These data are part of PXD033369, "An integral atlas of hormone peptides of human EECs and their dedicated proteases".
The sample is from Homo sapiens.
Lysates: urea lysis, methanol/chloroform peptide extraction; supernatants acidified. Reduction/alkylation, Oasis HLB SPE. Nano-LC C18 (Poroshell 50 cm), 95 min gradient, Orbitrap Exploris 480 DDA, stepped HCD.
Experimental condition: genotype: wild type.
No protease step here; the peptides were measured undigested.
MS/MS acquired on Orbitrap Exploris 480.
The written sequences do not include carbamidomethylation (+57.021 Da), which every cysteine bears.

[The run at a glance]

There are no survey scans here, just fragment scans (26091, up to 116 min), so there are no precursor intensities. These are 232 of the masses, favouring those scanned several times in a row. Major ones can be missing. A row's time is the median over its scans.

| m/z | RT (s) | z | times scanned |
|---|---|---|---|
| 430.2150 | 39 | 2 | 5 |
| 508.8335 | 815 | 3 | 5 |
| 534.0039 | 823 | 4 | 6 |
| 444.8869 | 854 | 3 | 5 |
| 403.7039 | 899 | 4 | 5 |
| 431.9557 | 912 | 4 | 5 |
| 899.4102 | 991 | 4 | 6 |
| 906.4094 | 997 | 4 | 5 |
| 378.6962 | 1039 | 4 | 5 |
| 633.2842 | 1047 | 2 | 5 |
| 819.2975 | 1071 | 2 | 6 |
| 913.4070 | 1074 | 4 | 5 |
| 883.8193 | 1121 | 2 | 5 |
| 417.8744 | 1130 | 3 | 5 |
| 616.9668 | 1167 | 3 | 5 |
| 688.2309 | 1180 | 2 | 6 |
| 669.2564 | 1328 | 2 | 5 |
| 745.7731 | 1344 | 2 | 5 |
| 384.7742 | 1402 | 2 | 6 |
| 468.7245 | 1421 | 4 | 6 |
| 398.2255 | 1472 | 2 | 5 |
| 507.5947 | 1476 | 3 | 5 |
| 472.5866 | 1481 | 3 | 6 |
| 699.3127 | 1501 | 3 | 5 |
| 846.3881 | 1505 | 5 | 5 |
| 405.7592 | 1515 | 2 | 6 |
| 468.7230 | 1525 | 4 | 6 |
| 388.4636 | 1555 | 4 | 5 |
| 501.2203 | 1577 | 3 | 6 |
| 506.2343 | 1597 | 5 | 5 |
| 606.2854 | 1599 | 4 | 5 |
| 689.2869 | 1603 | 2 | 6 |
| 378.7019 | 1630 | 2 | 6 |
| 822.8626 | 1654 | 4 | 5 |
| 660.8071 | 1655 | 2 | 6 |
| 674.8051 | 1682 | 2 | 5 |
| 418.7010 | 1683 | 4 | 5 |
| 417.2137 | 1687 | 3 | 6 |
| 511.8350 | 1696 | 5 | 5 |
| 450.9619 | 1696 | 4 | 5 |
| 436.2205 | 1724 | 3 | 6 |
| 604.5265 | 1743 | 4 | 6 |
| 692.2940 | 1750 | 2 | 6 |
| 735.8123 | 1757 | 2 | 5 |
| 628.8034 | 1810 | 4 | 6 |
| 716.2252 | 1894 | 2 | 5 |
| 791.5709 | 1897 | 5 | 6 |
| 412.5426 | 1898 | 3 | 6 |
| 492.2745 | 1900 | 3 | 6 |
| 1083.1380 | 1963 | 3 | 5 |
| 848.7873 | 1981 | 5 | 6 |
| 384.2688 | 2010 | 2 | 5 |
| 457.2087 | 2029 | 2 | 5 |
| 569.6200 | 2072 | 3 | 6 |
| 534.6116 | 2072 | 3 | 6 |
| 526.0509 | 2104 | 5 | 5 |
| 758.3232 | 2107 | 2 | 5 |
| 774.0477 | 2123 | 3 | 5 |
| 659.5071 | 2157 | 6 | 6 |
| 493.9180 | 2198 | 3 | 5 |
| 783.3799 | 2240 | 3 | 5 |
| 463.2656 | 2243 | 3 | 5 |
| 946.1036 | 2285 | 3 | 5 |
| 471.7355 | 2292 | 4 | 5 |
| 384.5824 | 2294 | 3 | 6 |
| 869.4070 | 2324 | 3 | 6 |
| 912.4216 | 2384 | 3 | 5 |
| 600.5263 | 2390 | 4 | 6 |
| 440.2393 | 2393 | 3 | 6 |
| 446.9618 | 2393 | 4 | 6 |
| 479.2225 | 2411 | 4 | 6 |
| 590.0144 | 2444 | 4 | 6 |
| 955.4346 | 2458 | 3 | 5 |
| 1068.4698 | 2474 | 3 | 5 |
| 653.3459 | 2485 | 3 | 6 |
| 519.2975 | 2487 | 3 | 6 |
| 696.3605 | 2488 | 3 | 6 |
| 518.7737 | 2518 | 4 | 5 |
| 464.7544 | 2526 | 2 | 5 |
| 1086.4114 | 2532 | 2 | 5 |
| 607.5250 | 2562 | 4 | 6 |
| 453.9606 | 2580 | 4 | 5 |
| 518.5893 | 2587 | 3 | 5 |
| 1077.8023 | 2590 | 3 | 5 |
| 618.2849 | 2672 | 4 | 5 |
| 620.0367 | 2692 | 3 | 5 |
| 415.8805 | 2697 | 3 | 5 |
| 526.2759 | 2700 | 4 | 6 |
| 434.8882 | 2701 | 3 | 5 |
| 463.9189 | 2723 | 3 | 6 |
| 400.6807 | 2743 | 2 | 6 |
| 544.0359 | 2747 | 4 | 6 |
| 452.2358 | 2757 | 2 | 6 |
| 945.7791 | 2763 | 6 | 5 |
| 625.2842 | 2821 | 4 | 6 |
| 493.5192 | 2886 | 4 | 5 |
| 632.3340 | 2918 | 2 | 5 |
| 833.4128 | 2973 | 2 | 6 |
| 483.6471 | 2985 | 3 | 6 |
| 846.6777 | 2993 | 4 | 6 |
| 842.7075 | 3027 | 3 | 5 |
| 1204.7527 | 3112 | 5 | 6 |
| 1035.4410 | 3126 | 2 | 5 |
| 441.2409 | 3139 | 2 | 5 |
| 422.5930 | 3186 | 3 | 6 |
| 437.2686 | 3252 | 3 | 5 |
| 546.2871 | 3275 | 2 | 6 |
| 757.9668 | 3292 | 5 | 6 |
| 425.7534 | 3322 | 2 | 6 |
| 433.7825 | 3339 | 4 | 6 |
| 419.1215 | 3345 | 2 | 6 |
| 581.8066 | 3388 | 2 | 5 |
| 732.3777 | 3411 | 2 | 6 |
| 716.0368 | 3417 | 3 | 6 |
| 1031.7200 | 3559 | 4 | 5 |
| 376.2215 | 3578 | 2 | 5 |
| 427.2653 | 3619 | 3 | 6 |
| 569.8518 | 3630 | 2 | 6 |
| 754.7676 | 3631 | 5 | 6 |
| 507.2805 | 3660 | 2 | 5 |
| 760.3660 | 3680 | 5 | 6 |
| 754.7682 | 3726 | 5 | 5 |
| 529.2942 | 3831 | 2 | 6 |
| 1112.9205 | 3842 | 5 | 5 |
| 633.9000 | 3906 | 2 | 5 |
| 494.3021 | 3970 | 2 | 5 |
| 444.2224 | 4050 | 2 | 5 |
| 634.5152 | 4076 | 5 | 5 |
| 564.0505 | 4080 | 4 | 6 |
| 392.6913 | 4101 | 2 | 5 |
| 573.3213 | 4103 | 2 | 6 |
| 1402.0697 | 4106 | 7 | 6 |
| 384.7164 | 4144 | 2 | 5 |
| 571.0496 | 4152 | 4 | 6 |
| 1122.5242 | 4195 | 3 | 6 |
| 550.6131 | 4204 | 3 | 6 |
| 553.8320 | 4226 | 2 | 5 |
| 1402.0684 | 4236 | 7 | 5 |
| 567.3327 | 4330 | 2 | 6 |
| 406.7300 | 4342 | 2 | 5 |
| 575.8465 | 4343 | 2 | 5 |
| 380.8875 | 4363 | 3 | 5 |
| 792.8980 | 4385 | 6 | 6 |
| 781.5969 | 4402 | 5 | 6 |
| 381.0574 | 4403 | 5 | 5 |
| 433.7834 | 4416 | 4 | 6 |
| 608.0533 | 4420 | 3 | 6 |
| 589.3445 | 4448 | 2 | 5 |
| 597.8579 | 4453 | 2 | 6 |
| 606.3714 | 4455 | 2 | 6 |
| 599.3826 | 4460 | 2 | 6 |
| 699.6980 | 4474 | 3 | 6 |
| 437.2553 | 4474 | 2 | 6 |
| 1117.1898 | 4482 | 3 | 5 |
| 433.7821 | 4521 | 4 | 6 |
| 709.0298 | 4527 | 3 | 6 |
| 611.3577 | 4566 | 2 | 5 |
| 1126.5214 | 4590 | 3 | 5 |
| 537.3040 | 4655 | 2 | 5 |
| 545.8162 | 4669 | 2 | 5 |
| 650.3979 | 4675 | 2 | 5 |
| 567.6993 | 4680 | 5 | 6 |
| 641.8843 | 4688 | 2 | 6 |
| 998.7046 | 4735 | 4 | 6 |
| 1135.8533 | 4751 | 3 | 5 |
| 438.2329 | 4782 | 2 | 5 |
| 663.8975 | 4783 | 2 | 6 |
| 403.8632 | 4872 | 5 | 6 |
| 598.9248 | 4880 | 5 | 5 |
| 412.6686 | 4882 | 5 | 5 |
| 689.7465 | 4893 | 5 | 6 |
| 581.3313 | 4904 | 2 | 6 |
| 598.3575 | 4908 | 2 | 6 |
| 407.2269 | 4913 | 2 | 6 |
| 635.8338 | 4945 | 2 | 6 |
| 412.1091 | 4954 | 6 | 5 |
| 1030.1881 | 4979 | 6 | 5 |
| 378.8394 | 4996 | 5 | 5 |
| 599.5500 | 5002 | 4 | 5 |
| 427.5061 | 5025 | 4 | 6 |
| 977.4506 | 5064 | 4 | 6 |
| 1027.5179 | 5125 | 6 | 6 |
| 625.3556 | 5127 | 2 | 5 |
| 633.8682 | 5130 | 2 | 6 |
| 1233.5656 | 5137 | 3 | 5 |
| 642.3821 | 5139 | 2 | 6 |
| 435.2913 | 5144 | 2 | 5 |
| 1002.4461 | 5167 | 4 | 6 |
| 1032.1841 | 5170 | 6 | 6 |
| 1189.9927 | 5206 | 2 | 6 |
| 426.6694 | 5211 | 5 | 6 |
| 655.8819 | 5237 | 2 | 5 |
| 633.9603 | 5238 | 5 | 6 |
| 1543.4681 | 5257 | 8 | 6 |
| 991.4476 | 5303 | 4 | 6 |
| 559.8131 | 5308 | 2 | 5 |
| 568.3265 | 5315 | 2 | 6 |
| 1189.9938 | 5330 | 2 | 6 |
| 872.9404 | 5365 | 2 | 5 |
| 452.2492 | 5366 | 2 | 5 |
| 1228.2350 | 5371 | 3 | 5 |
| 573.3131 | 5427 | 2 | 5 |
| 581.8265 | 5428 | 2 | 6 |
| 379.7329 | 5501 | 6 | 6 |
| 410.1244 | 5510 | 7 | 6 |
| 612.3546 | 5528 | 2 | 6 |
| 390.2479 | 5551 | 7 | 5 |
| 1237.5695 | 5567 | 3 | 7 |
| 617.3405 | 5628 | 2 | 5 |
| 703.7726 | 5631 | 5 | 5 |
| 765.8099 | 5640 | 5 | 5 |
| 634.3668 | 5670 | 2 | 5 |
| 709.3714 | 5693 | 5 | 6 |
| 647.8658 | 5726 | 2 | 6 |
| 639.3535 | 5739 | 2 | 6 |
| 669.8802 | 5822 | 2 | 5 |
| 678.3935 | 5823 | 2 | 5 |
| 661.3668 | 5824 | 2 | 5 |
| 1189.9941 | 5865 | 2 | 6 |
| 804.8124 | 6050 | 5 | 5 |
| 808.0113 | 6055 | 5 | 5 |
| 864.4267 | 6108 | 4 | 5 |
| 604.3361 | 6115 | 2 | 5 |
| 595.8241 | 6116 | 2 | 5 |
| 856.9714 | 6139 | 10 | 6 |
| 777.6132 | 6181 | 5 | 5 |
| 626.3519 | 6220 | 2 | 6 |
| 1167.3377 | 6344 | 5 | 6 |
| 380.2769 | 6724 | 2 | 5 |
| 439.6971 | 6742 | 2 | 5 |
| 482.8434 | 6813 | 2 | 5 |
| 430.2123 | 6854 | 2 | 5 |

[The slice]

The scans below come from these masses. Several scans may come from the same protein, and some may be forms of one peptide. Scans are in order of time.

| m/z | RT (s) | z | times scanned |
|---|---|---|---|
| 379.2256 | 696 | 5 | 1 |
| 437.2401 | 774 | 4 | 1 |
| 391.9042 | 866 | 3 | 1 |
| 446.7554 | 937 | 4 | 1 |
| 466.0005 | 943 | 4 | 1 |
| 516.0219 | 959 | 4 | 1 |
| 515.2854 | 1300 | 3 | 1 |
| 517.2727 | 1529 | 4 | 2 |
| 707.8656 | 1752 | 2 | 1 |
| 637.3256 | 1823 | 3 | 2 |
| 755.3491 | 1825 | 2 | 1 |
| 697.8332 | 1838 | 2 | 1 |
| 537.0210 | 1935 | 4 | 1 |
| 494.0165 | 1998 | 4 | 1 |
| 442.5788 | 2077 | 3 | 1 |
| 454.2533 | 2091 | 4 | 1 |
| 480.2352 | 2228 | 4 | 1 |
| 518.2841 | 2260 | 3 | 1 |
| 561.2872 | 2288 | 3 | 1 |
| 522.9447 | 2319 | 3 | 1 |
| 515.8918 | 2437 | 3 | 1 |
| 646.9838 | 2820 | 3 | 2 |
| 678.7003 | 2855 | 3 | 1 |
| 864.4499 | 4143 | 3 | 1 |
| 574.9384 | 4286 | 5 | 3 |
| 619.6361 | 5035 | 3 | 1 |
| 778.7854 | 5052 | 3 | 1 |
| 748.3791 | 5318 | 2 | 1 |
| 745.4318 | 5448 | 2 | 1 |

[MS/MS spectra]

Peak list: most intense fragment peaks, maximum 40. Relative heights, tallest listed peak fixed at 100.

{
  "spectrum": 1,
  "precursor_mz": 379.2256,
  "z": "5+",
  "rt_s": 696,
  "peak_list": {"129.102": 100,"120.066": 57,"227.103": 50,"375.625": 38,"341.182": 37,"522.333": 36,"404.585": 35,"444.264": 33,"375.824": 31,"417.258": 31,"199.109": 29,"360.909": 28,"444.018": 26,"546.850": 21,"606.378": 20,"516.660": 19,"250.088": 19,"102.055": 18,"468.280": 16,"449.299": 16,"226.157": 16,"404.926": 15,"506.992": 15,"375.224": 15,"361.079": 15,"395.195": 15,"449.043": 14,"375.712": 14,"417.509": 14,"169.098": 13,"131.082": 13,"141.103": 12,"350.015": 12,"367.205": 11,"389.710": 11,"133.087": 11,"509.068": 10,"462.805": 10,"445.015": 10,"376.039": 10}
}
Best candidate: PEPAKSAPAPKKGSKKAVT
Probability correct: 90%
From: Histone H2B type 1-J (H2BC11, P06899) (or a close relative)
Fragment annotation: {"120.066": "y1+", "227.103": "b2+", "375.625": "prec-H2O^5", "341.182": "b7++", "522.333": "y10++", "404.585": "y12+++", "375.824": "prec-NH3^5", "199.109": "a2+", "606.378": "y12++", "102.055": "y1-H2O+", "226.157": "internal PK", "395.195": "b4+", "169.098": "internal PA", "141.103": "internal PA-CO", "389.710": "b8++"}

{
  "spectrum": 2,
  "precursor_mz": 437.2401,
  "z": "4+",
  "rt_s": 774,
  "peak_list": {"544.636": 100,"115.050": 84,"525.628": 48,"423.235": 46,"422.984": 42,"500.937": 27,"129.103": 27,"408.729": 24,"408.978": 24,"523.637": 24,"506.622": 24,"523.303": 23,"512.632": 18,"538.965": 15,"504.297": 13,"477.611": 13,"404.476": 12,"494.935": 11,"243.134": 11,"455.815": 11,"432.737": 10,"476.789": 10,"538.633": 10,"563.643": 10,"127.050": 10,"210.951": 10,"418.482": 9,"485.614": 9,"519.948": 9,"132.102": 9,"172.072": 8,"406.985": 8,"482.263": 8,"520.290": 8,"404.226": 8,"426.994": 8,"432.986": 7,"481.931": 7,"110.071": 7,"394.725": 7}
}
Best candidate: GGGGSAGRKPLKSGM(+15.99)KEL
Probability correct: 90%
From: Insulin-like growth factor-binding protein 2 (IGFBP2, P18065)
Fragment annotation: {"544.636": "y16+++", "115.050": "b2+", "525.628": "y15+++", "423.235": "y17++++ iso1", "422.984": "y17++++", "408.729": "y16++++", "408.978": "y16++++ iso1", "506.622": "y14+++", "477.611": "y13+++", "243.134": "y2-H2O+", "432.737": "prec-H2O++++", "563.643": "y17+++", "132.102": "y1+", "172.072": "b3+", "404.226": "b14+++", "432.986": "prec-NH3++++"}

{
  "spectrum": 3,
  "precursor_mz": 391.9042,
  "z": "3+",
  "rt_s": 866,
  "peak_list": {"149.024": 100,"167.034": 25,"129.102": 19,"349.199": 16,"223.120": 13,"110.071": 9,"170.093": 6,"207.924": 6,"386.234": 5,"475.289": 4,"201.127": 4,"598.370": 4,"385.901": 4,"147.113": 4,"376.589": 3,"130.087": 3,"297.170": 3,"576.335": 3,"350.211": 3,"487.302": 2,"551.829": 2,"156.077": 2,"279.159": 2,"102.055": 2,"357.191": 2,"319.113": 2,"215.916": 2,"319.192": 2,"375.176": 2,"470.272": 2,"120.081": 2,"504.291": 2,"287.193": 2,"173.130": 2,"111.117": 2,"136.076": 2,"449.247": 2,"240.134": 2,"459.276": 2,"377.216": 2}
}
Best candidate: AERLKTSLQK
Probability correct: 99%
From: Epidermal growth factor receptor kinase substrate 8-like protein 3 (EPS8L3, Q8TE67)
Fragment annotation: {"129.102": "y1-H2O+", "170.093": "b3-H2O++", "386.234": "prec-NH3+++", "475.289": "y4+", "598.370": "b5+", "385.901": "prec-H2O+++", "147.113": "y1+", "130.087": "y1-NH3+", "576.335": "y5+", "350.211": "b6++", "487.302": "y8++", "551.829": "y9++", "102.055": "Imm-E", "357.191": "b3+", "470.272": "b4+"}

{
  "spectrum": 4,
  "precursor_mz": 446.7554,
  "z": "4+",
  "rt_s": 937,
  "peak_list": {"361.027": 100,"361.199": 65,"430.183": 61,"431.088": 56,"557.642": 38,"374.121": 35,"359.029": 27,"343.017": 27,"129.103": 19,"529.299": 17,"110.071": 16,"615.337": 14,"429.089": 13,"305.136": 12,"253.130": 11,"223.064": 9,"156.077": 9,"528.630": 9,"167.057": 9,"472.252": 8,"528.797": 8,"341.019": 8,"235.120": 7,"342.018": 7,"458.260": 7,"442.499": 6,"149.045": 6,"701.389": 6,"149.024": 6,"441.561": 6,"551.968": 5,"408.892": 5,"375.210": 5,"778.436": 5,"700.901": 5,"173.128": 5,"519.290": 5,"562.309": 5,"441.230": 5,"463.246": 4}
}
Best candidate: LSTRNENKLLPKHPH
Probability correct: 99%
From: Desmoglein-2 (DSG2, Q14126)
Fragment annotation: {"557.642": "y14+++", "110.071": "Imm-H", "615.337": "y5+", "253.130": "y2+", "156.077": "y1+", "528.630": "y13+++", "472.252": "b8++", "528.797": "b9++", "235.120": "y2-H2O+", "442.499": "prec-NH3++++", "173.128": "a2+", "463.246": "b8-H2O++"}

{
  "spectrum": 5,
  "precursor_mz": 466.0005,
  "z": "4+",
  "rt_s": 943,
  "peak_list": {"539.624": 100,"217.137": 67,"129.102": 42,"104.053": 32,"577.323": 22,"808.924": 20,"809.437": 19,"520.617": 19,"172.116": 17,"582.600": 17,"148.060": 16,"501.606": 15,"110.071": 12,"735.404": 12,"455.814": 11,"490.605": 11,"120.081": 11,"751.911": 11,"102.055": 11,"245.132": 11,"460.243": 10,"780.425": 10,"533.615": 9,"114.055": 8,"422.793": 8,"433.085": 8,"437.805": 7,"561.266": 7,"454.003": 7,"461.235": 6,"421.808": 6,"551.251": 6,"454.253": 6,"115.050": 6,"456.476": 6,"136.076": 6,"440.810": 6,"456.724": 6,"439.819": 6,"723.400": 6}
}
Best candidate: MLGGGGSAGRKPLKSGMKE
Probability correct: 90%
From: Insulin-like growth factor-binding protein 2 (IGFBP2, P18065)
Fragment annotation: {"539.624": "y17+++", "217.137": "a2+", "104.053": "Imm-M", "577.323": "y18+++", "520.617": "y16+++", "148.060": "y1+", "501.606": "y15+++", "751.911": "y15++", "102.055": "Imm-E", "245.132": "b2+", "780.425": "y16++", "551.251": "y5+", "115.050": "internal GG", "723.400": "y14++"}

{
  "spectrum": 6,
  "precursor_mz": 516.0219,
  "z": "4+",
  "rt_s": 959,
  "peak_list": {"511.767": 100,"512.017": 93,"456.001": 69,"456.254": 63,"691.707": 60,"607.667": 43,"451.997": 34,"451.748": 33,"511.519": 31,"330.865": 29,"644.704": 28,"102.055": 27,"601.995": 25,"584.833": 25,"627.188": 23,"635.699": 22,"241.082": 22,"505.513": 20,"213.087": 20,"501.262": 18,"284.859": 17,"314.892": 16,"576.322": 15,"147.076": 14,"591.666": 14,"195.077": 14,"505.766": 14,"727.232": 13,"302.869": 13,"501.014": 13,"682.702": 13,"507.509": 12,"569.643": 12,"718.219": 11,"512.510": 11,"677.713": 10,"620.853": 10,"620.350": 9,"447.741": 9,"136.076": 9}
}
Best candidate: (-17.03)-QEPAREQAGGGWRARRPR
Probability correct: 60%
From: Lipolysis-stimulated lipoprotein receptor (LSR, Q86X29), if the peptide is right
Fragment annotation: {"511.767": "prec-NH3++++", "512.017": "prec-NH3++++ iso1", "456.001": "y16++++", "456.254": "y16++++ iso1", "607.667": "y16+++", "511.519": "prec-H2O++++", "102.055": "Imm-E", "584.833": "y10++", "241.082": "b2+", "213.087": "a2+", "576.322": "y10-NH3++", "620.853": "y11++ iso1", "620.350": "y11++"}

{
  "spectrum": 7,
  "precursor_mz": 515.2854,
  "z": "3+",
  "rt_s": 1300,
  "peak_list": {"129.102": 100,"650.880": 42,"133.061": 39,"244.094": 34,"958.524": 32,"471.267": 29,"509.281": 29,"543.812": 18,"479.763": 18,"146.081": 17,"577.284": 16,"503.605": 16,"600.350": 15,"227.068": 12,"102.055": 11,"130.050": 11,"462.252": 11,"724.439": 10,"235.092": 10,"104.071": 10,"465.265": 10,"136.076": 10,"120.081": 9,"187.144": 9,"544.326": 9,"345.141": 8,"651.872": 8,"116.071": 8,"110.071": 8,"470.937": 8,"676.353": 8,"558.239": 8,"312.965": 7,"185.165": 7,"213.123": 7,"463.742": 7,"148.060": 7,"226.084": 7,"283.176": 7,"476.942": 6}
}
Best candidate: DQTLKPGKVDVKTD
Probability correct: 99%
From: Melanoma-derived growth regulatory protein (MIA, Q16674)
Fragment annotation: {"650.880": "y12++", "244.094": "b2+", "958.524": "y9+", "509.281": "prec-H2O+++", "543.812": "y10++", "479.763": "y9++", "577.284": "y5+", "600.350": "y11++", "227.068": "b2-NH3+", "462.252": "y4+", "235.092": "y2+", "345.141": "b3+", "676.353": "y6+", "226.084": "b2-H2O+", "283.176": "internal KPG", "476.942": "y13+++"}

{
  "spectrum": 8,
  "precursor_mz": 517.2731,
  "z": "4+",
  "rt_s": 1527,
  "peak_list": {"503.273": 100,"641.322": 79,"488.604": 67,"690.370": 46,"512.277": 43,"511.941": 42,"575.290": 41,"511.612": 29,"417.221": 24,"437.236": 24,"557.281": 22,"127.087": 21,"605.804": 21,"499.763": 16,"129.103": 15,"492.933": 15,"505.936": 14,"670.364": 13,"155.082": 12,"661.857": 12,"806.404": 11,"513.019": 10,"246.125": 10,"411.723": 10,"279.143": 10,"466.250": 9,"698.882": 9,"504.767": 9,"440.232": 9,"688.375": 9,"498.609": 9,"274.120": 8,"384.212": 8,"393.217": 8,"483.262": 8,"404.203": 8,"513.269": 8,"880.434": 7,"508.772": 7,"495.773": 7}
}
Best candidate: SWKPRSQQPDAPLGTGANR
Probability correct: 90%
From: Gastrin (GAST, P01350)
Fragment annotation: {"641.322": "b11++", "575.290": "y6+", "417.221": "y4+", "557.281": "y6-H2O+", "605.804": "b10++", "499.763": "b8++", "670.364": "y7-H2O+", "246.125": "a2+", "279.143": "y6-H2O++", "688.375": "y7+", "274.120": "b2+", "384.212": "y8-H2O++", "393.217": "y8++", "404.203": "b10+++"}

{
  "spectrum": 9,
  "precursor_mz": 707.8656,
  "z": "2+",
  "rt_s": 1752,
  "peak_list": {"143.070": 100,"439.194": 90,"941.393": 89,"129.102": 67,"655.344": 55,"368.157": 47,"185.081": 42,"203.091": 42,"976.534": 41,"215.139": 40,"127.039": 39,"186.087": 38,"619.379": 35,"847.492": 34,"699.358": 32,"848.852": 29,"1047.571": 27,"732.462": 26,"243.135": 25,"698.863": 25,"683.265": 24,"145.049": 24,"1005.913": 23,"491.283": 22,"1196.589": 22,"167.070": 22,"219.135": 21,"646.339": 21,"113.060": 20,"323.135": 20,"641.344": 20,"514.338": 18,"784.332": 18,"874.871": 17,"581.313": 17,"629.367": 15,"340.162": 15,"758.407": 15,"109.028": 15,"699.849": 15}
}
Best candidate: (-17.03)-QAANAEDIKSGKLS
Probability correct: 99%
From: Nucleobindin-1 (NUCB1, Q02818)
Fragment annotation: {"439.194": "b5+", "655.344": "b13++", "368.157": "b4+", "976.534": "y9+", "186.087": "internal AN", "619.379": "y6+", "847.492": "y8+", "699.358": "prec-H2O++ iso1", "1047.571": "y10+", "732.462": "y7+", "698.863": "prec-H2O++", "683.265": "b7+", "491.283": "y5+", "1196.589": "b12+", "219.135": "y2+", "646.339": "b13-H2O++", "581.313": "y11++", "340.162": "a4+"}

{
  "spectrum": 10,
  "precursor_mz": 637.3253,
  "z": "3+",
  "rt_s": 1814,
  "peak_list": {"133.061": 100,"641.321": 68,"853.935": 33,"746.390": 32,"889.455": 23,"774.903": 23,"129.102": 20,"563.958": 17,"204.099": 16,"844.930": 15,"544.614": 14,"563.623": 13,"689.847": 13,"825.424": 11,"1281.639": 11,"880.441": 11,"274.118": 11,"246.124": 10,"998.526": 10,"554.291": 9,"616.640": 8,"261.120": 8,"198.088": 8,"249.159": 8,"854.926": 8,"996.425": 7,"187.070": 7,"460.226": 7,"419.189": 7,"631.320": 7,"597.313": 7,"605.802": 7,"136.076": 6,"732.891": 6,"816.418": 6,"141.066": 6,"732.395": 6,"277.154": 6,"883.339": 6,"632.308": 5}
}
Compared with scan 8, the neutral mass is about 156.11 Da lighter. Shared peaks include that scan's b2+, b10++ and b11++. Shifted by that mass: that scan's y6+ to 419.189 (y5+ here).
Best candidate: SWKPRSQQPDAPLGTGAN
Probability correct: 99%
From: Gastrin (GAST, P01350)
Fragment annotation: {"133.061": "y1+", "641.321": "b11++", "853.935": "b16++", "746.390": "b13++", "889.455": "b17++", "774.903": "b14++", "204.099": "y2+", "844.930": "b16-H2O++", "689.847": "b12++", "825.424": "b15++", "1281.639": "b11+", "880.441": "b17-H2O++", "274.118": "b2+", "246.124": "a2+", "998.526": "b8+", "261.120": "y3+", "187.070": "y2-NH3+", "419.189": "y5+", "631.320": "prec-H2O+++", "597.313": "internal PRSQQ", "605.802": "b10++", "816.418": "b15-H2O++"}

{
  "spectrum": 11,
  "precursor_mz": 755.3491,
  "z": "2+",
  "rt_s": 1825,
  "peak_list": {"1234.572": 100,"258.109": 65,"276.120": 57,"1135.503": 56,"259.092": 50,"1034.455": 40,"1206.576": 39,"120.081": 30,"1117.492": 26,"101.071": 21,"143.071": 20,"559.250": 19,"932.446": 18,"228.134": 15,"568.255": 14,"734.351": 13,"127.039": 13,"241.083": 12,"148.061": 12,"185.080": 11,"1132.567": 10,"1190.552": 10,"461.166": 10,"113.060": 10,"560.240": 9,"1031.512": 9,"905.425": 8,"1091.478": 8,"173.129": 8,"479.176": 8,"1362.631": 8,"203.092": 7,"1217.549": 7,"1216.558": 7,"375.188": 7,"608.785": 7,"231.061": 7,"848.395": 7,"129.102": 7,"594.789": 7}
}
Best candidate: DDFTVRNGETVQE
Probability correct: 99%
From: Cadherin-3 (CDH3, P22223)
Fragment annotation: {"1234.572": "b11+", "258.109": "y2-H2O+", "276.120": "y2+", "1135.503": "b10+", "259.092": "y2-NH3+", "1034.455": "b9+", "1206.576": "a11+", "120.081": "Imm-F", "1117.492": "b10-H2O+", "101.071": "Imm-Q", "559.250": "b10-H2O++", "932.446": "y8+", "228.134": "internal VQ", "568.255": "b10++", "734.351": "b6+", "148.061": "y1+", "1132.567": "y10+", "461.166": "b4-H2O+", "560.240": "b5-H2O+", "1031.512": "y9+", "479.176": "b4+", "1362.631": "b12+", "1217.549": "b11-NH3+", "1216.558": "b11-H2O+", "375.188": "y3+", "608.785": "b11-H2O++", "231.061": "b2+", "848.395": "b7+"}

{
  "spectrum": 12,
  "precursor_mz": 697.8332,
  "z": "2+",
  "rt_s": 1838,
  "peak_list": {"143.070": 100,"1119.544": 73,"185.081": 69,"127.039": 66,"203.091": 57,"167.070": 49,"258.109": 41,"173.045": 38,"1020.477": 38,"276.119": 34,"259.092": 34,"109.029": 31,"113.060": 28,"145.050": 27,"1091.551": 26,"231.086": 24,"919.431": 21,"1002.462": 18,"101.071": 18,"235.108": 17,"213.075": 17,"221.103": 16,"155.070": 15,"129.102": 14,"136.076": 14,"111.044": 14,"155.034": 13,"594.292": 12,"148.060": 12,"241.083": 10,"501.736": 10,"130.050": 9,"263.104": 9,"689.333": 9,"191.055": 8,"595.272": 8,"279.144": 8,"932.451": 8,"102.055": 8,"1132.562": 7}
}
Relative to scan 11, this peptide measures about 115.03 Da lighter. Recurring here: scan 11's y1+, y2+, y8+ and y10+. Moved by the same mass: scan 11's b9+ to 919.431 (b8+ here), b10+ to 1020.477 (b9+ here), b11+ to 1119.544 (b10+ here).
Best candidate: DFTVRNGETVQE
Probability correct: 99%
From: Cadherin-3 (CDH3, P22223)
Fragment annotation: {"1119.544": "b10+", "258.109": "y2-H2O+", "1020.477": "b9+", "276.119": "y2+", "259.092": "y2-NH3+", "1091.551": "a10+", "919.431": "b8+", "1002.462": "b9-H2O+", "101.071": "Imm-Q", "235.108": "a2+", "148.060": "y1+", "501.736": "b9-H2O++", "130.050": "y1-H2O+", "263.104": "b2+", "932.451": "y8+", "102.055": "Imm-E", "1132.562": "y10+"}

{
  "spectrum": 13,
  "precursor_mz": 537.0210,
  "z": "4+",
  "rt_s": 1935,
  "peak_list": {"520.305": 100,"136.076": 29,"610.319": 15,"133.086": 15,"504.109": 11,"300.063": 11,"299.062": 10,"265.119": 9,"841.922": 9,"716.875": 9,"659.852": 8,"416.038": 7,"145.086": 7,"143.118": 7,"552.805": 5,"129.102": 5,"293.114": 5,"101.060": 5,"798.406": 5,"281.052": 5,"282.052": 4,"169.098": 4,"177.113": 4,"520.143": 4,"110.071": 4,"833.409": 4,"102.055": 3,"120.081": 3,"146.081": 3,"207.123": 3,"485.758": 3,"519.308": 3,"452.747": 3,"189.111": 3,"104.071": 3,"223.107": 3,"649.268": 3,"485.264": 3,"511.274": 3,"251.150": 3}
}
Best candidate: YEGLSYNVDSLHQKHQRA
Probability correct: 99%
From: Disintegrin and metalloproteinase domain-containing protein 10 (ADAM10, O14672)
Fragment annotation: {"136.076": "Imm-Y", "610.319": "y10++", "265.119": "a2+", "841.922": "y14++", "716.875": "y12++", "659.852": "y11++", "552.805": "y9++", "293.114": "b2+", "798.406": "y13++", "110.071": "Imm-H", "833.409": "y14-NH3++", "102.055": "Imm-E", "452.747": "y7++", "511.274": "y4+"}

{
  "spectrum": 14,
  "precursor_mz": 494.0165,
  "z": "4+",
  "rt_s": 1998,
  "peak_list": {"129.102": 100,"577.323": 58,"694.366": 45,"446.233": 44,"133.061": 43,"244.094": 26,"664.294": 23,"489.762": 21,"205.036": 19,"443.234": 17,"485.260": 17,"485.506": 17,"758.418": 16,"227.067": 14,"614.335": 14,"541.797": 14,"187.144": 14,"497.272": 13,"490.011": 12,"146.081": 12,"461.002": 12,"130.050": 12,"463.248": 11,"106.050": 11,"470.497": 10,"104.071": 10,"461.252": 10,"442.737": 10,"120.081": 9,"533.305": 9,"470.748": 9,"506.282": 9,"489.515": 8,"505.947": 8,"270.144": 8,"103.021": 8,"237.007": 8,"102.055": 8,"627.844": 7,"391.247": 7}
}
Compared with scan 7, this peptide measures about 429.20 Da heavier. Recurring here: scan 7's b2+. Shifted by that mass, divided by the ion's charge: that scan's y2+ to 664.294 (y5+ here), y9++ to 694.366 (y12++ here), y10++ to 758.418 (y13++ here).
Best candidate: DQTLKPGKVDVKTDKWD
Probability correct: 90%
From: Melanoma-derived growth regulatory protein (MIA, Q16674)
Fragment annotation: {"577.323": "y15+++", "694.366": "y12++", "446.233": "y7++", "244.094": "b2+", "664.294": "y5+", "489.762": "prec-NH3++++", "758.418": "y13++", "227.067": "b2-NH3+", "541.797": "b10++", "497.272": "internal PGKVD", "490.011": "prec-NH3++++ iso1", "463.248": "y12+++", "506.282": "y13+++ iso1", "489.515": "prec-H2O++++", "505.947": "y13+++"}

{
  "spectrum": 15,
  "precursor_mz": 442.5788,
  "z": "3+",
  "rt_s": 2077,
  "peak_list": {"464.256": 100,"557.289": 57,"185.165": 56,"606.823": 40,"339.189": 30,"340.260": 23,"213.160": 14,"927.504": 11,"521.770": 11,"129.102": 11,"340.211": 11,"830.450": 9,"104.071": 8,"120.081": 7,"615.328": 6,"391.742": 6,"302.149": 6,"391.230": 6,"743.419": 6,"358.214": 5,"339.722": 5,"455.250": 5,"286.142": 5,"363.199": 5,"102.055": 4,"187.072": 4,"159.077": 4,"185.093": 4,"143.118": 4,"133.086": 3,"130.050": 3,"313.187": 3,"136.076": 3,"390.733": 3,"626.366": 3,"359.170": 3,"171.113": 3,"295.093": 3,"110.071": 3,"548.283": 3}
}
Best candidate: LVADPSKKQGPW
Probability correct: 99%
From: Gastrin (GAST, P01350)
Fragment annotation: {"464.256": "y8++", "557.289": "y10++", "185.165": "a2+", "606.823": "y11++", "213.160": "b2+", "927.504": "y8+", "521.770": "y9++", "830.450": "y7+", "615.328": "y5+", "302.149": "y2+", "743.419": "y6+", "455.250": "y8-H2O++", "286.142": "internal VAD", "187.072": "internal AD", "159.077": "internal AD-CO", "185.093": "internal PS", "143.118": "internal VA-CO", "313.187": "internal PSK", "626.366": "internal PSKKQG", "359.170": "y3+", "171.113": "internal VA", "548.283": "y10-H2O++"}

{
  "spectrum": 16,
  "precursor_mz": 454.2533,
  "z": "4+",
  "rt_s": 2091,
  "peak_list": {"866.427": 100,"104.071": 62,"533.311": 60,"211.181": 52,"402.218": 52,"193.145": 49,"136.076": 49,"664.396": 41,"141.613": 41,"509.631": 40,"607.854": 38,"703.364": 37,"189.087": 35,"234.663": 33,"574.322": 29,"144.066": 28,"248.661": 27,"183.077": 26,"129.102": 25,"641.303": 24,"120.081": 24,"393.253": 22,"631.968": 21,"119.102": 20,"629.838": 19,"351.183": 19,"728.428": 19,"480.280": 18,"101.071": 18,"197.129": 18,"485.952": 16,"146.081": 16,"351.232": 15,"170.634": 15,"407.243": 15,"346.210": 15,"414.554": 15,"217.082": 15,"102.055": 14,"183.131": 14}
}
Best candidate: DTAAQITQRKLEAARAA
Probability correct: 90%
From: HLA class I histocompatibility antigen, C alpha chain (HLA-C, P10321)
Fragment annotation: {"533.311": "y15+++", "664.396": "y12++", "509.631": "y14+++", "607.854": "y11++", "189.087": "a2+", "728.428": "y13++", "101.071": "Imm-Q", "485.952": "y13+++", "217.082": "b2+", "102.055": "Imm-E"}

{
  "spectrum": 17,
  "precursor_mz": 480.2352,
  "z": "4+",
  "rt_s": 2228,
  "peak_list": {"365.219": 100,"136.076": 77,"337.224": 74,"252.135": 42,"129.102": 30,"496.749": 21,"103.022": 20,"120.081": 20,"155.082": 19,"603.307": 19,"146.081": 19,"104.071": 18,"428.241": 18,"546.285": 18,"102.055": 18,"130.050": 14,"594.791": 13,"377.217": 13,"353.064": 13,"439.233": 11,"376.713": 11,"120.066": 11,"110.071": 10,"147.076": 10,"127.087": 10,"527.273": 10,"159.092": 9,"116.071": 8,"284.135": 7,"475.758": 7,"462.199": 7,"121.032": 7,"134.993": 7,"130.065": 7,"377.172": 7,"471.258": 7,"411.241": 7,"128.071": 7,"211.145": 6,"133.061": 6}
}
Against scan 13, this peptide measures about 227.14 Da lighter. Moved by the same mass, divided by the ion's charge: scan 13's y4+ to 284.135 (y2+ here), y9++ to 439.233 (y7++ here), y10++ to 496.749 (y8++ here), y11++ to 546.285 (y9++ here), y12++ to 603.307 (y10++ here).
Best candidate: YEGLSYNVDSLHQKHQ
Probability correct: 90%
From: Disintegrin and metalloproteinase domain-containing protein 10 (ADAM10, O14672)
Fragment annotation: {"136.076": "Imm-Y", "496.749": "y8++", "603.307": "y10++", "546.285": "y9++", "102.055": "Imm-E", "130.050": "y1-NH3+", "594.791": "y10-NH3++", "439.233": "y7++", "110.071": "Imm-H", "147.076": "y1+", "284.135": "y2+"}

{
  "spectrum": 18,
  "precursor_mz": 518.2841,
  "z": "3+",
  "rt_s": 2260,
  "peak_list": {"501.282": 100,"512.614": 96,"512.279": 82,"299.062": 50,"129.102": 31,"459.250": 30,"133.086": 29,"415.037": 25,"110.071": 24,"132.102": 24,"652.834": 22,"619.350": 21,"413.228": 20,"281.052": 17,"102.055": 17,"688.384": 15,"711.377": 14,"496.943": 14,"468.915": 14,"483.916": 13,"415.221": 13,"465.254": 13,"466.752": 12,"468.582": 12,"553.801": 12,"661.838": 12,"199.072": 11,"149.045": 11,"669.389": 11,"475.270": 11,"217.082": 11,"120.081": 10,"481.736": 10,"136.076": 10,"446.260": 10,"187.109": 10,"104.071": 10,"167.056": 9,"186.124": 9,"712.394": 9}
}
Best candidate: ESVGKGAVHDVKDVL
Probability correct: 99%
From: Dermcidin (DCD, P81605), a common contaminant
Fragment annotation: {"512.614": "prec-NH3+++", "512.279": "prec-H2O+++", "110.071": "Imm-H", "132.102": "y1+", "652.834": "b13-H2O++", "619.350": "y12++", "413.228": "y7++", "102.055": "a1+", "688.384": "y6+", "711.377": "b14++", "661.838": "b13++", "199.072": "b2-H2O+", "475.270": "y14+++", "217.082": "b2+", "481.736": "b10-H2O++", "446.260": "y13+++", "187.109": "internal SV", "186.124": "internal GK", "712.394": "y14++"}

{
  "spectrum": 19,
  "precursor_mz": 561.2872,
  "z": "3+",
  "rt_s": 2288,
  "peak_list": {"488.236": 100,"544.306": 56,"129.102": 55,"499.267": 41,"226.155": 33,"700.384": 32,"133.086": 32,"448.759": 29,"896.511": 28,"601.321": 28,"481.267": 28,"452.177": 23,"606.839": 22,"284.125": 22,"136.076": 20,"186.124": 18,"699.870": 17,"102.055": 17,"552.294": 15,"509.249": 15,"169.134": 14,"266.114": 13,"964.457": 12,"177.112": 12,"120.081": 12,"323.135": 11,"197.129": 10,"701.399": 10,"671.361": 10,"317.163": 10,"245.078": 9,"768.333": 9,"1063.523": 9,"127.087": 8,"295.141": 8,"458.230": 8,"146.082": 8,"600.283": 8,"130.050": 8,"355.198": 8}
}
Best candidate: EGPGEMGKPVVIPKED
Probability correct: 90%
From: Polypeptide N-acetylgalactosaminyltransferase 1 (GALNT1, Q10472)
Fragment annotation: {"488.236": "y4+", "499.267": "y14+++", "226.155": "internal KP", "700.384": "y6+", "448.759": "y8++", "896.511": "y8+", "601.321": "y5+", "452.177": "b5-H2O+", "606.839": "y11++", "284.125": "b3+", "186.124": "internal GK", "699.870": "y13++", "102.055": "a1+", "169.134": "internal PV-CO", "266.114": "b3-H2O+", "964.457": "b10-H2O+", "323.135": "b4-H2O+", "197.129": "internal PV", "671.361": "y12++", "317.163": "internal MGK", "245.078": "y2-H2O+", "768.333": "b8-H2O+", "1063.523": "b11-H2O+", "600.283": "internal PGEMGK", "355.198": "internal PKE"}

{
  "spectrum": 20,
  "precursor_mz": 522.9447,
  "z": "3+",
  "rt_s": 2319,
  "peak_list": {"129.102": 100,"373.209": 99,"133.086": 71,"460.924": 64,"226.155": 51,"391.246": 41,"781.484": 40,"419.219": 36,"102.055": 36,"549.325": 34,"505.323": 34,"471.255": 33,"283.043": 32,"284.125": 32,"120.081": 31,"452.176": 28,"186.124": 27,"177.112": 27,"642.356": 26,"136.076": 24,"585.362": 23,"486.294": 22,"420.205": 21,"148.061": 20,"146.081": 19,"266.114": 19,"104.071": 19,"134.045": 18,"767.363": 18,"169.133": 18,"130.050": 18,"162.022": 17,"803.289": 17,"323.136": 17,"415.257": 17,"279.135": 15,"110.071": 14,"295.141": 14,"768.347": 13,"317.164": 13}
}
Relative to scan 19, the neutral mass is about 115.03 Da lighter. Recurring here: that scan's b3+. Shifted by that mass, divided by the ion's charge: that scan's y4+ to 373.209 (y3+ here), y5+ to 486.294 (y4+ here), y6+ to 585.362 (y5+ here), y8+ to 781.484 (y7+ here), y8++ to 391.246 (y7++ here).
Best candidate: EGPGEMGKPVVIPKE
Probability correct: 99%
From: Polypeptide N-acetylgalactosaminyltransferase 1 (GALNT1, Q10472)
Fragment annotation: {"373.209": "y3+", "460.924": "y13+++", "391.246": "y7++", "781.484": "y7+", "102.055": "a1+", "549.325": "y10++", "284.125": "b3+", "452.176": "b5-H2O+", "642.356": "y12++", "585.362": "y5+", "486.294": "y4+", "148.061": "y1+", "266.114": "b3-H2O+", "130.050": "y1-H2O+", "323.136": "b4-H2O+", "317.164": "internal MGK"}

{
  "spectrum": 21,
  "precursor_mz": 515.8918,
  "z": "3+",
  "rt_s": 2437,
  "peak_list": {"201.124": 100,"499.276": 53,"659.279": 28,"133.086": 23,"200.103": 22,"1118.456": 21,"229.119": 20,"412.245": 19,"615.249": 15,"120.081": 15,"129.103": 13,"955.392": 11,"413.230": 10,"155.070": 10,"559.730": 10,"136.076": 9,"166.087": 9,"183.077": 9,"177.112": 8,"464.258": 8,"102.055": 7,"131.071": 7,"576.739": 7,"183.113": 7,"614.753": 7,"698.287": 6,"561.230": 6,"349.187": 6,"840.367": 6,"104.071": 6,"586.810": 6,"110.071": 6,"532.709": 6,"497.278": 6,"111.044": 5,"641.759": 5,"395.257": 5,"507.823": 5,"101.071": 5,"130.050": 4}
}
Best candidate: DLAQYDAAHHEEF
Probability correct: 99%
From: Nucleobindin-1 (NUCB1, Q02818)
Fragment annotation: {"201.124": "a2+", "659.279": "y11++", "200.103": "internal AQ", "1118.456": "y9+", "229.119": "b2+", "615.249": "y10-NH3++", "120.081": "Imm-F", "955.392": "y8+", "559.730": "y9++", "136.076": "Imm-Y", "166.087": "y1+", "102.055": "Imm-E", "614.753": "y10-H2O++", "698.287": "y5+", "561.230": "y4+", "840.367": "y7+", "110.071": "Imm-H", "101.071": "Imm-Q"}

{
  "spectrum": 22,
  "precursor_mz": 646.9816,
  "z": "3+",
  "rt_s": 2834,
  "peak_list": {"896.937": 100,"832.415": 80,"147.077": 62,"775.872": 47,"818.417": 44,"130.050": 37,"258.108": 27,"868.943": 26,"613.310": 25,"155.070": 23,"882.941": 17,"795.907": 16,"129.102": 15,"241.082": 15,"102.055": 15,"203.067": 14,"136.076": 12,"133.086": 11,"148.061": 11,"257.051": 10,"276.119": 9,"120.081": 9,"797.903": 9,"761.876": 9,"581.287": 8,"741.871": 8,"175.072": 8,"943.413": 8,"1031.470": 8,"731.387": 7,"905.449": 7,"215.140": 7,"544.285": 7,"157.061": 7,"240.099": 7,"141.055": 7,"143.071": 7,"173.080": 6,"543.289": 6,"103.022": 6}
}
Best candidate: SDAASPREEPRAPWIEQ
Probability correct: 90%
From: HLA class I histocompatibility antigen, B alpha chain (HLA-B, P01889)
Fragment annotation: {"896.937": "b16++", "832.415": "b15++", "147.077": "y1+", "775.872": "b14++", "130.050": "y1-NH3+", "258.108": "y2-H2O+", "868.943": "y15++", "102.055": "Imm-E", "203.067": "b2+", "276.119": "y2+", "797.903": "y13++", "175.072": "a2+", "943.413": "b9+"}

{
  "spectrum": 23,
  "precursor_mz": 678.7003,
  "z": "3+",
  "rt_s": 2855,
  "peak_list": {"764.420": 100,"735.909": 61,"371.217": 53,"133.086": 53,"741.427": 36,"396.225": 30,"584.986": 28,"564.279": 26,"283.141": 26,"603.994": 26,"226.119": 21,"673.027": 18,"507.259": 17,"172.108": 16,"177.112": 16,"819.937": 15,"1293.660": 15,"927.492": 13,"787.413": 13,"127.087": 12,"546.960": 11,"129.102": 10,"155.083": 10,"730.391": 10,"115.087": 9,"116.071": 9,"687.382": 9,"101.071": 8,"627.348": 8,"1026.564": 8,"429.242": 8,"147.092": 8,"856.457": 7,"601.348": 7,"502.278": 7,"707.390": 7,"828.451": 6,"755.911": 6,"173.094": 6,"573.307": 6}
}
Best candidate: (-17.03)-QLGPQGPPHLVADPSKKQGP
Probability correct: 99%
From: Gastrin (GAST, P01350)
Fragment annotation: {"764.420": "y15++", "735.909": "y14++", "371.217": "y7++", "741.427": "y7+", "396.225": "internal LGPQ", "584.986": "y17+++", "564.279": "b6+", "283.141": "y3-H2O+", "603.994": "y18+++", "226.119": "internal PQ", "673.027": "prec-NH3+++", "507.259": "b5+", "819.937": "y16-NH3++", "1293.660": "b13+", "927.492": "y9+", "155.083": "y2-H2O+", "116.071": "y1+", "687.382": "y13++", "101.071": "Imm-Q", "627.348": "y6-NH3+", "1026.564": "y10+", "429.242": "y4+", "856.457": "y8+", "828.451": "y16++", "755.911": "y15-NH3++", "173.094": "y2+"}

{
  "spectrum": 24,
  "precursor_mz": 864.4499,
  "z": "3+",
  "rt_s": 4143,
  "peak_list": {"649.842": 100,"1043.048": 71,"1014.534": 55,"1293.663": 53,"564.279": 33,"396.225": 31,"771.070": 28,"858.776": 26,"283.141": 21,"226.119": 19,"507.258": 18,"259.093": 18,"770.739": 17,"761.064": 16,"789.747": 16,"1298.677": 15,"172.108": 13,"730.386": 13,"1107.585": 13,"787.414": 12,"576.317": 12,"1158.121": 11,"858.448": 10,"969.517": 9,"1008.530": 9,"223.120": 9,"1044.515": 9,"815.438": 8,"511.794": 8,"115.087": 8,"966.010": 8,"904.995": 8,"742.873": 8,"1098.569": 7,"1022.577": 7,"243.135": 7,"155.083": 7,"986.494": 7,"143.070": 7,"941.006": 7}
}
Against scan 23, the neutral mass is about 557.25 Da heavier. The peaks in common include scan 23's b5+, b6+ and b13+. Moved by the same mass, divided by the ion's charge: that scan's y4+ to 986.494 (y8+ here), y7+ to 1298.677 (y11+ here), y7++ to 649.842 (y11++ here), y13++ to 966.010 (y17++ here), y14++ to 1014.534 (y18++ here).
Best candidate: (-17.03)-QLGPQGPPHLVADPSKKQGPWLEE
Probability correct: 90%
From: Gastrin (GAST, P01350)
Fragment annotation: {"649.842": "y11++", "1043.048": "y19++", "1014.534": "y18++", "1293.663": "b13+", "564.279": "b6+", "396.225": "internal LGPQ", "771.070": "y21+++ iso1", "858.776": "prec-NH3+++", "283.141": "internal GPQ", "226.119": "internal PQ", "507.258": "b5+", "259.093": "y2-H2O+", "770.739": "y21+++", "789.747": "y22+++", "1298.677": "y11+", "1158.121": "b22++", "858.448": "prec-H2O+++", "1008.530": "b10+", "966.010": "y17++", "742.873": "y13++", "1098.569": "y20-NH3++", "243.135": "internal LE", "155.083": "internal GP", "986.494": "y8+"}

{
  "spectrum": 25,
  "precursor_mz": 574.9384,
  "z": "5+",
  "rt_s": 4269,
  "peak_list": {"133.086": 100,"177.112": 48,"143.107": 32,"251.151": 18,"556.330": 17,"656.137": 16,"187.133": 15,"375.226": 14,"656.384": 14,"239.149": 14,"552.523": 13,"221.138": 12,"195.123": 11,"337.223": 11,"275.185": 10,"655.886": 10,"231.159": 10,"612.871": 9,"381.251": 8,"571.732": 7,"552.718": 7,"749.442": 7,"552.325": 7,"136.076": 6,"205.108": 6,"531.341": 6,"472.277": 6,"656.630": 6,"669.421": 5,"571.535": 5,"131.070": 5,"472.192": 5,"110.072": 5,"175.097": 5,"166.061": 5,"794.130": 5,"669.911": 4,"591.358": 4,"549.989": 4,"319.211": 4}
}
Best candidate: LHLQVLSTRNENKLLPKHPHLVRQ
Probability correct: 90%
From: Desmoglein-2 (DSG2, Q14126)
Fragment annotation: {"251.151": "b2+", "556.330": "y9++", "375.226": "y6++", "552.523": "y23^5 iso1", "612.871": "y10++", "571.732": "prec-NH3^5 iso1", "749.442": "y6+", "552.325": "y23^5", "571.535": "prec-NH3^5", "110.072": "Imm-H", "591.358": "b5+"}

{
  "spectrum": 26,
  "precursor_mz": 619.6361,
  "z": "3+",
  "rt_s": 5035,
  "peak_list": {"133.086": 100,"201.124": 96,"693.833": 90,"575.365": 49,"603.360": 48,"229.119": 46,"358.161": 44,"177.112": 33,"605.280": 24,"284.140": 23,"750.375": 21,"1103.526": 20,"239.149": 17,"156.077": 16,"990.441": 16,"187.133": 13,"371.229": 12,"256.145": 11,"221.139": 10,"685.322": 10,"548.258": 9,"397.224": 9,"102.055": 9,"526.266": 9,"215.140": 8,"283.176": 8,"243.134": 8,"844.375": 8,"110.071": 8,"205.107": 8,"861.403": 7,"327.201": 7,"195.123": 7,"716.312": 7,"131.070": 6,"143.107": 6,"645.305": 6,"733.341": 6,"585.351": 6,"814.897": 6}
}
Best candidate: DLELPWLEQQGPASHH
Probability correct: 99%
From: Gastrin (GAST, P01350)
Fragment annotation: {"201.124": "a2+", "693.833": "y12++", "229.119": "b2+", "358.161": "b3+", "605.280": "y6+", "284.140": "internal PW", "750.375": "y13++", "1103.526": "y10+", "156.077": "y1+", "990.441": "y9+", "256.145": "internal PW-CO", "685.322": "y12-NH3++", "548.258": "y5+", "397.224": "internal LPW", "102.055": "Imm-E", "526.266": "internal ELPW", "215.140": "internal LE-CO", "243.134": "internal LE", "844.375": "y8-NH3+", "110.071": "Imm-H", "861.403": "y8+", "716.312": "y7-NH3+", "645.305": "y11++", "733.341": "y7+", "814.897": "y14++"}

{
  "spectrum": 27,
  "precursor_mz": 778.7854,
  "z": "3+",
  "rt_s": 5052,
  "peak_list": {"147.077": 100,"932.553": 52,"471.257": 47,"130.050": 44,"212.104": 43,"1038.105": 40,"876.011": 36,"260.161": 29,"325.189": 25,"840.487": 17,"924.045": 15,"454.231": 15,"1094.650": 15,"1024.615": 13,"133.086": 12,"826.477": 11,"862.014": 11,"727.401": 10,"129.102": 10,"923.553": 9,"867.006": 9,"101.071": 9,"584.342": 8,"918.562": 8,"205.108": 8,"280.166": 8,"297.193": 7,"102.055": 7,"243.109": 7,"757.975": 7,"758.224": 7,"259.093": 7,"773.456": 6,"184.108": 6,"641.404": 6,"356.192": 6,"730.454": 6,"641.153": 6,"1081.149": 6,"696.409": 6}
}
Best candidate: EELNKLLGKVTIAQGGVLPNIQ
Probability correct: 90%
From: Histone H2A type 1-D (H2AC7, P20671) (or a close relative)
Fragment annotation: {"147.077": "y1+", "932.553": "b18++", "471.257": "y4+", "130.050": "y1-NH3+", "212.104": "internal PN", "1038.105": "b20++", "876.011": "b17++", "260.161": "y2+", "325.189": "internal LPN", "840.487": "b7+", "924.045": "b18-NH3++", "454.231": "y4-NH3+", "1094.650": "b21++", "826.477": "b16++", "727.401": "b6+", "923.553": "b18-H2O++", "867.006": "b17-H2O++", "101.071": "Imm-Q", "584.342": "y5+", "102.055": "a1+", "243.109": "internal QGG", "259.093": "b2+", "184.108": "internal PN-CO", "356.192": "y3-H2O+"}

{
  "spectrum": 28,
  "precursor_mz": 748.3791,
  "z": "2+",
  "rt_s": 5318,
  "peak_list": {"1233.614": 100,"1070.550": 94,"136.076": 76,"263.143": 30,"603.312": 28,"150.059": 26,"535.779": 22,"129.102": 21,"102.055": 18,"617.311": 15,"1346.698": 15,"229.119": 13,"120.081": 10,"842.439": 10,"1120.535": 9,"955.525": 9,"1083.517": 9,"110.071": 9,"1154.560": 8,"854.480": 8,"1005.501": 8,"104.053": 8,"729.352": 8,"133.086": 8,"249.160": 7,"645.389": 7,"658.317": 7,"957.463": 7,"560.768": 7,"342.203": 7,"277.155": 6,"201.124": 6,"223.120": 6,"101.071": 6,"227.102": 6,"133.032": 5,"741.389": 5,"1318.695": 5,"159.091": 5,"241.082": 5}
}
Best candidate: LDLAGRDLTDYLM
Probability correct: 99%
From: Actin, cytoplasmic 2 (ACTG1, P63261) (or a close relative)
Fragment annotation: {"1233.614": "b11+", "1070.550": "b10+", "136.076": "Imm-Y", "263.143": "y2+", "150.059": "y1+", "535.779": "b10++", "617.311": "b11++", "1346.698": "b12+", "229.119": "b2+", "955.525": "b9+", "1083.517": "y9+", "1154.560": "y10+", "854.480": "b8+", "104.053": "Imm-M", "249.160": "internal YL-CO", "342.203": "b3+", "277.155": "internal YL", "201.124": "a2+", "741.389": "b7+", "1318.695": "a12+"}

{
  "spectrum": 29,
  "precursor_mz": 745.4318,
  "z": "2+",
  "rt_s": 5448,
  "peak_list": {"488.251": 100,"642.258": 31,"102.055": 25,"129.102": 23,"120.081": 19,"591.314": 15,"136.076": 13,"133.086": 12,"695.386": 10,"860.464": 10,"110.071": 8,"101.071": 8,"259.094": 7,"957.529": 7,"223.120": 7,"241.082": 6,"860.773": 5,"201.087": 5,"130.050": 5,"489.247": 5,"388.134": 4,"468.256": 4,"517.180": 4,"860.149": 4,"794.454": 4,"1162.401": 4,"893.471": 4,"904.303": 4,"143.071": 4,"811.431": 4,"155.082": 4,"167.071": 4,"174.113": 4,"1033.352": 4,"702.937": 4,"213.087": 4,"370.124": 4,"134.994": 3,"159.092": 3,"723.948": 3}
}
Best candidate: unidentified

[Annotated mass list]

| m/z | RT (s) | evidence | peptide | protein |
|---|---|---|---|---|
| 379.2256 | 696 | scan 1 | PEPAKSAPAPKKGSKKAVT | H2BC11 (or a close relative) |
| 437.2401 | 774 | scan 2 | GGGGSAGRKPLKSGM(+15.99)KEL | IGFBP2 |
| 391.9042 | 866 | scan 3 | AERLKTSLQK | EPS8L3 |
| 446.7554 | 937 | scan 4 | LSTRNENKLLPKHPH | DSG2 |
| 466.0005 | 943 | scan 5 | MLGGGGSAGRKPLKSGMKE | IGFBP2 |
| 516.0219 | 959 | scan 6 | (-17.03)-QEPAREQAGGGWRARRPR (uncertain) | LSR, if the peptide is right |
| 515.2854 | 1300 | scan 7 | DQTLKPGKVDVKTD | MIA |
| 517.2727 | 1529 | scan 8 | SWKPRSQQPDAPLGTGANR | GAST |
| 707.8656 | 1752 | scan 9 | (-17.03)-QAANAEDIKSGKLS | NUCB1 |
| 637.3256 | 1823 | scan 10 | SWKPRSQQPDAPLGTGAN | GAST |
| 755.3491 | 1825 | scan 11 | DDFTVRNGETVQE | CDH3 |
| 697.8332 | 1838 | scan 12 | DFTVRNGETVQE | CDH3 |
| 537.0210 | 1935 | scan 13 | YEGLSYNVDSLHQKHQRA | ADAM10 |
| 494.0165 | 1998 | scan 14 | DQTLKPGKVDVKTDKWD | MIA |
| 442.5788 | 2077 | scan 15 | LVADPSKKQGPW | GAST |
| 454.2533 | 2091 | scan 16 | DTAAQITQRKLEAARAA | HLA-C |
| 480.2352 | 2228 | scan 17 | YEGLSYNVDSLHQKHQ | ADAM10 |
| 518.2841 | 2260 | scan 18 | ESVGKGAVHDVKDVL | DCD, a contaminant |
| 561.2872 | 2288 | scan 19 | EGPGEMGKPVVIPKED | GALNT1 |
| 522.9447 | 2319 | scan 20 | EGPGEMGKPVVIPKE | GALNT1 |
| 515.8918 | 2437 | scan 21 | DLAQYDAAHHEEF | NUCB1 |
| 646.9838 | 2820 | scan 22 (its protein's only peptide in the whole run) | SDAASPREEPRAPWIEQ | HLA-B (rests on one peptide) |
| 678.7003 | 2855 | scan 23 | (-17.03)-QLGPQGPPHLVADPSKKQGP | GAST |
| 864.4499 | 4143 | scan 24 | (-17.03)-QLGPQGPPHLVADPSKKQGPWLEE | GAST |
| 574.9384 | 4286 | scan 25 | LHLQVLSTRNENKLLPKHPHLVRQ | DSG2 |
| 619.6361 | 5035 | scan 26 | DLELPWLEQQGPASHH | GAST |
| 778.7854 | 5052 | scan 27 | EELNKLLGKVTIAQGGVLPNIQ | H2AC7 (or a close relative) |
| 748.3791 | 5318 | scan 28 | LDLAGRDLTDYLM | ACTG1 (or a close relative) |
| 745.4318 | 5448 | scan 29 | unassigned | - |

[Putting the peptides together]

- Scans 2 and 5: 2 peptides of Insulin-like growth factor-binding protein 2 (IGFBP2, P18065). These scans cover residues 169-188 of its 325 residues.
- Scans 4 and 25: 2 peptides of Desmoglein-2 (DSG2, Q14126). These scans cover residues 24-47 of its 1118 residues.
- Scans 7 and 14: 2 peptides of Melanoma-derived growth regulatory protein (MIA, Q16674). These scans cover residues 111-127 of its 131 residues.
- Scans 8, 10, 15, 23, 24 and 26: 6 peptides of Gastrin (GAST, P01350). These scans cover residues 22-56 and 59-82 of its 101 residues.
- Scans 9 and 21: 2 peptides of Nucleobindin-1 (NUCB1, Q02818). These scans cover residues 73-86 and 164-176 of its 461 residues.
- Scans 11 and 12: 2 peptides of Cadherin-3 (CDH3, P22223). These scans cover residues 71-83 of its 829 residues.
- Scans 13 and 17: 2 peptides of Disintegrin and metalloproteinase domain-containing protein 10 (ADAM10, O14672). These scans cover residues 32-49 of its 748 residues.
- Scans 19 and 20: 2 peptides of Polypeptide N-acetylgalactosaminyltransferase 1 (GALNT1, Q10472). These scans cover residues 56-71 of its 559 residues.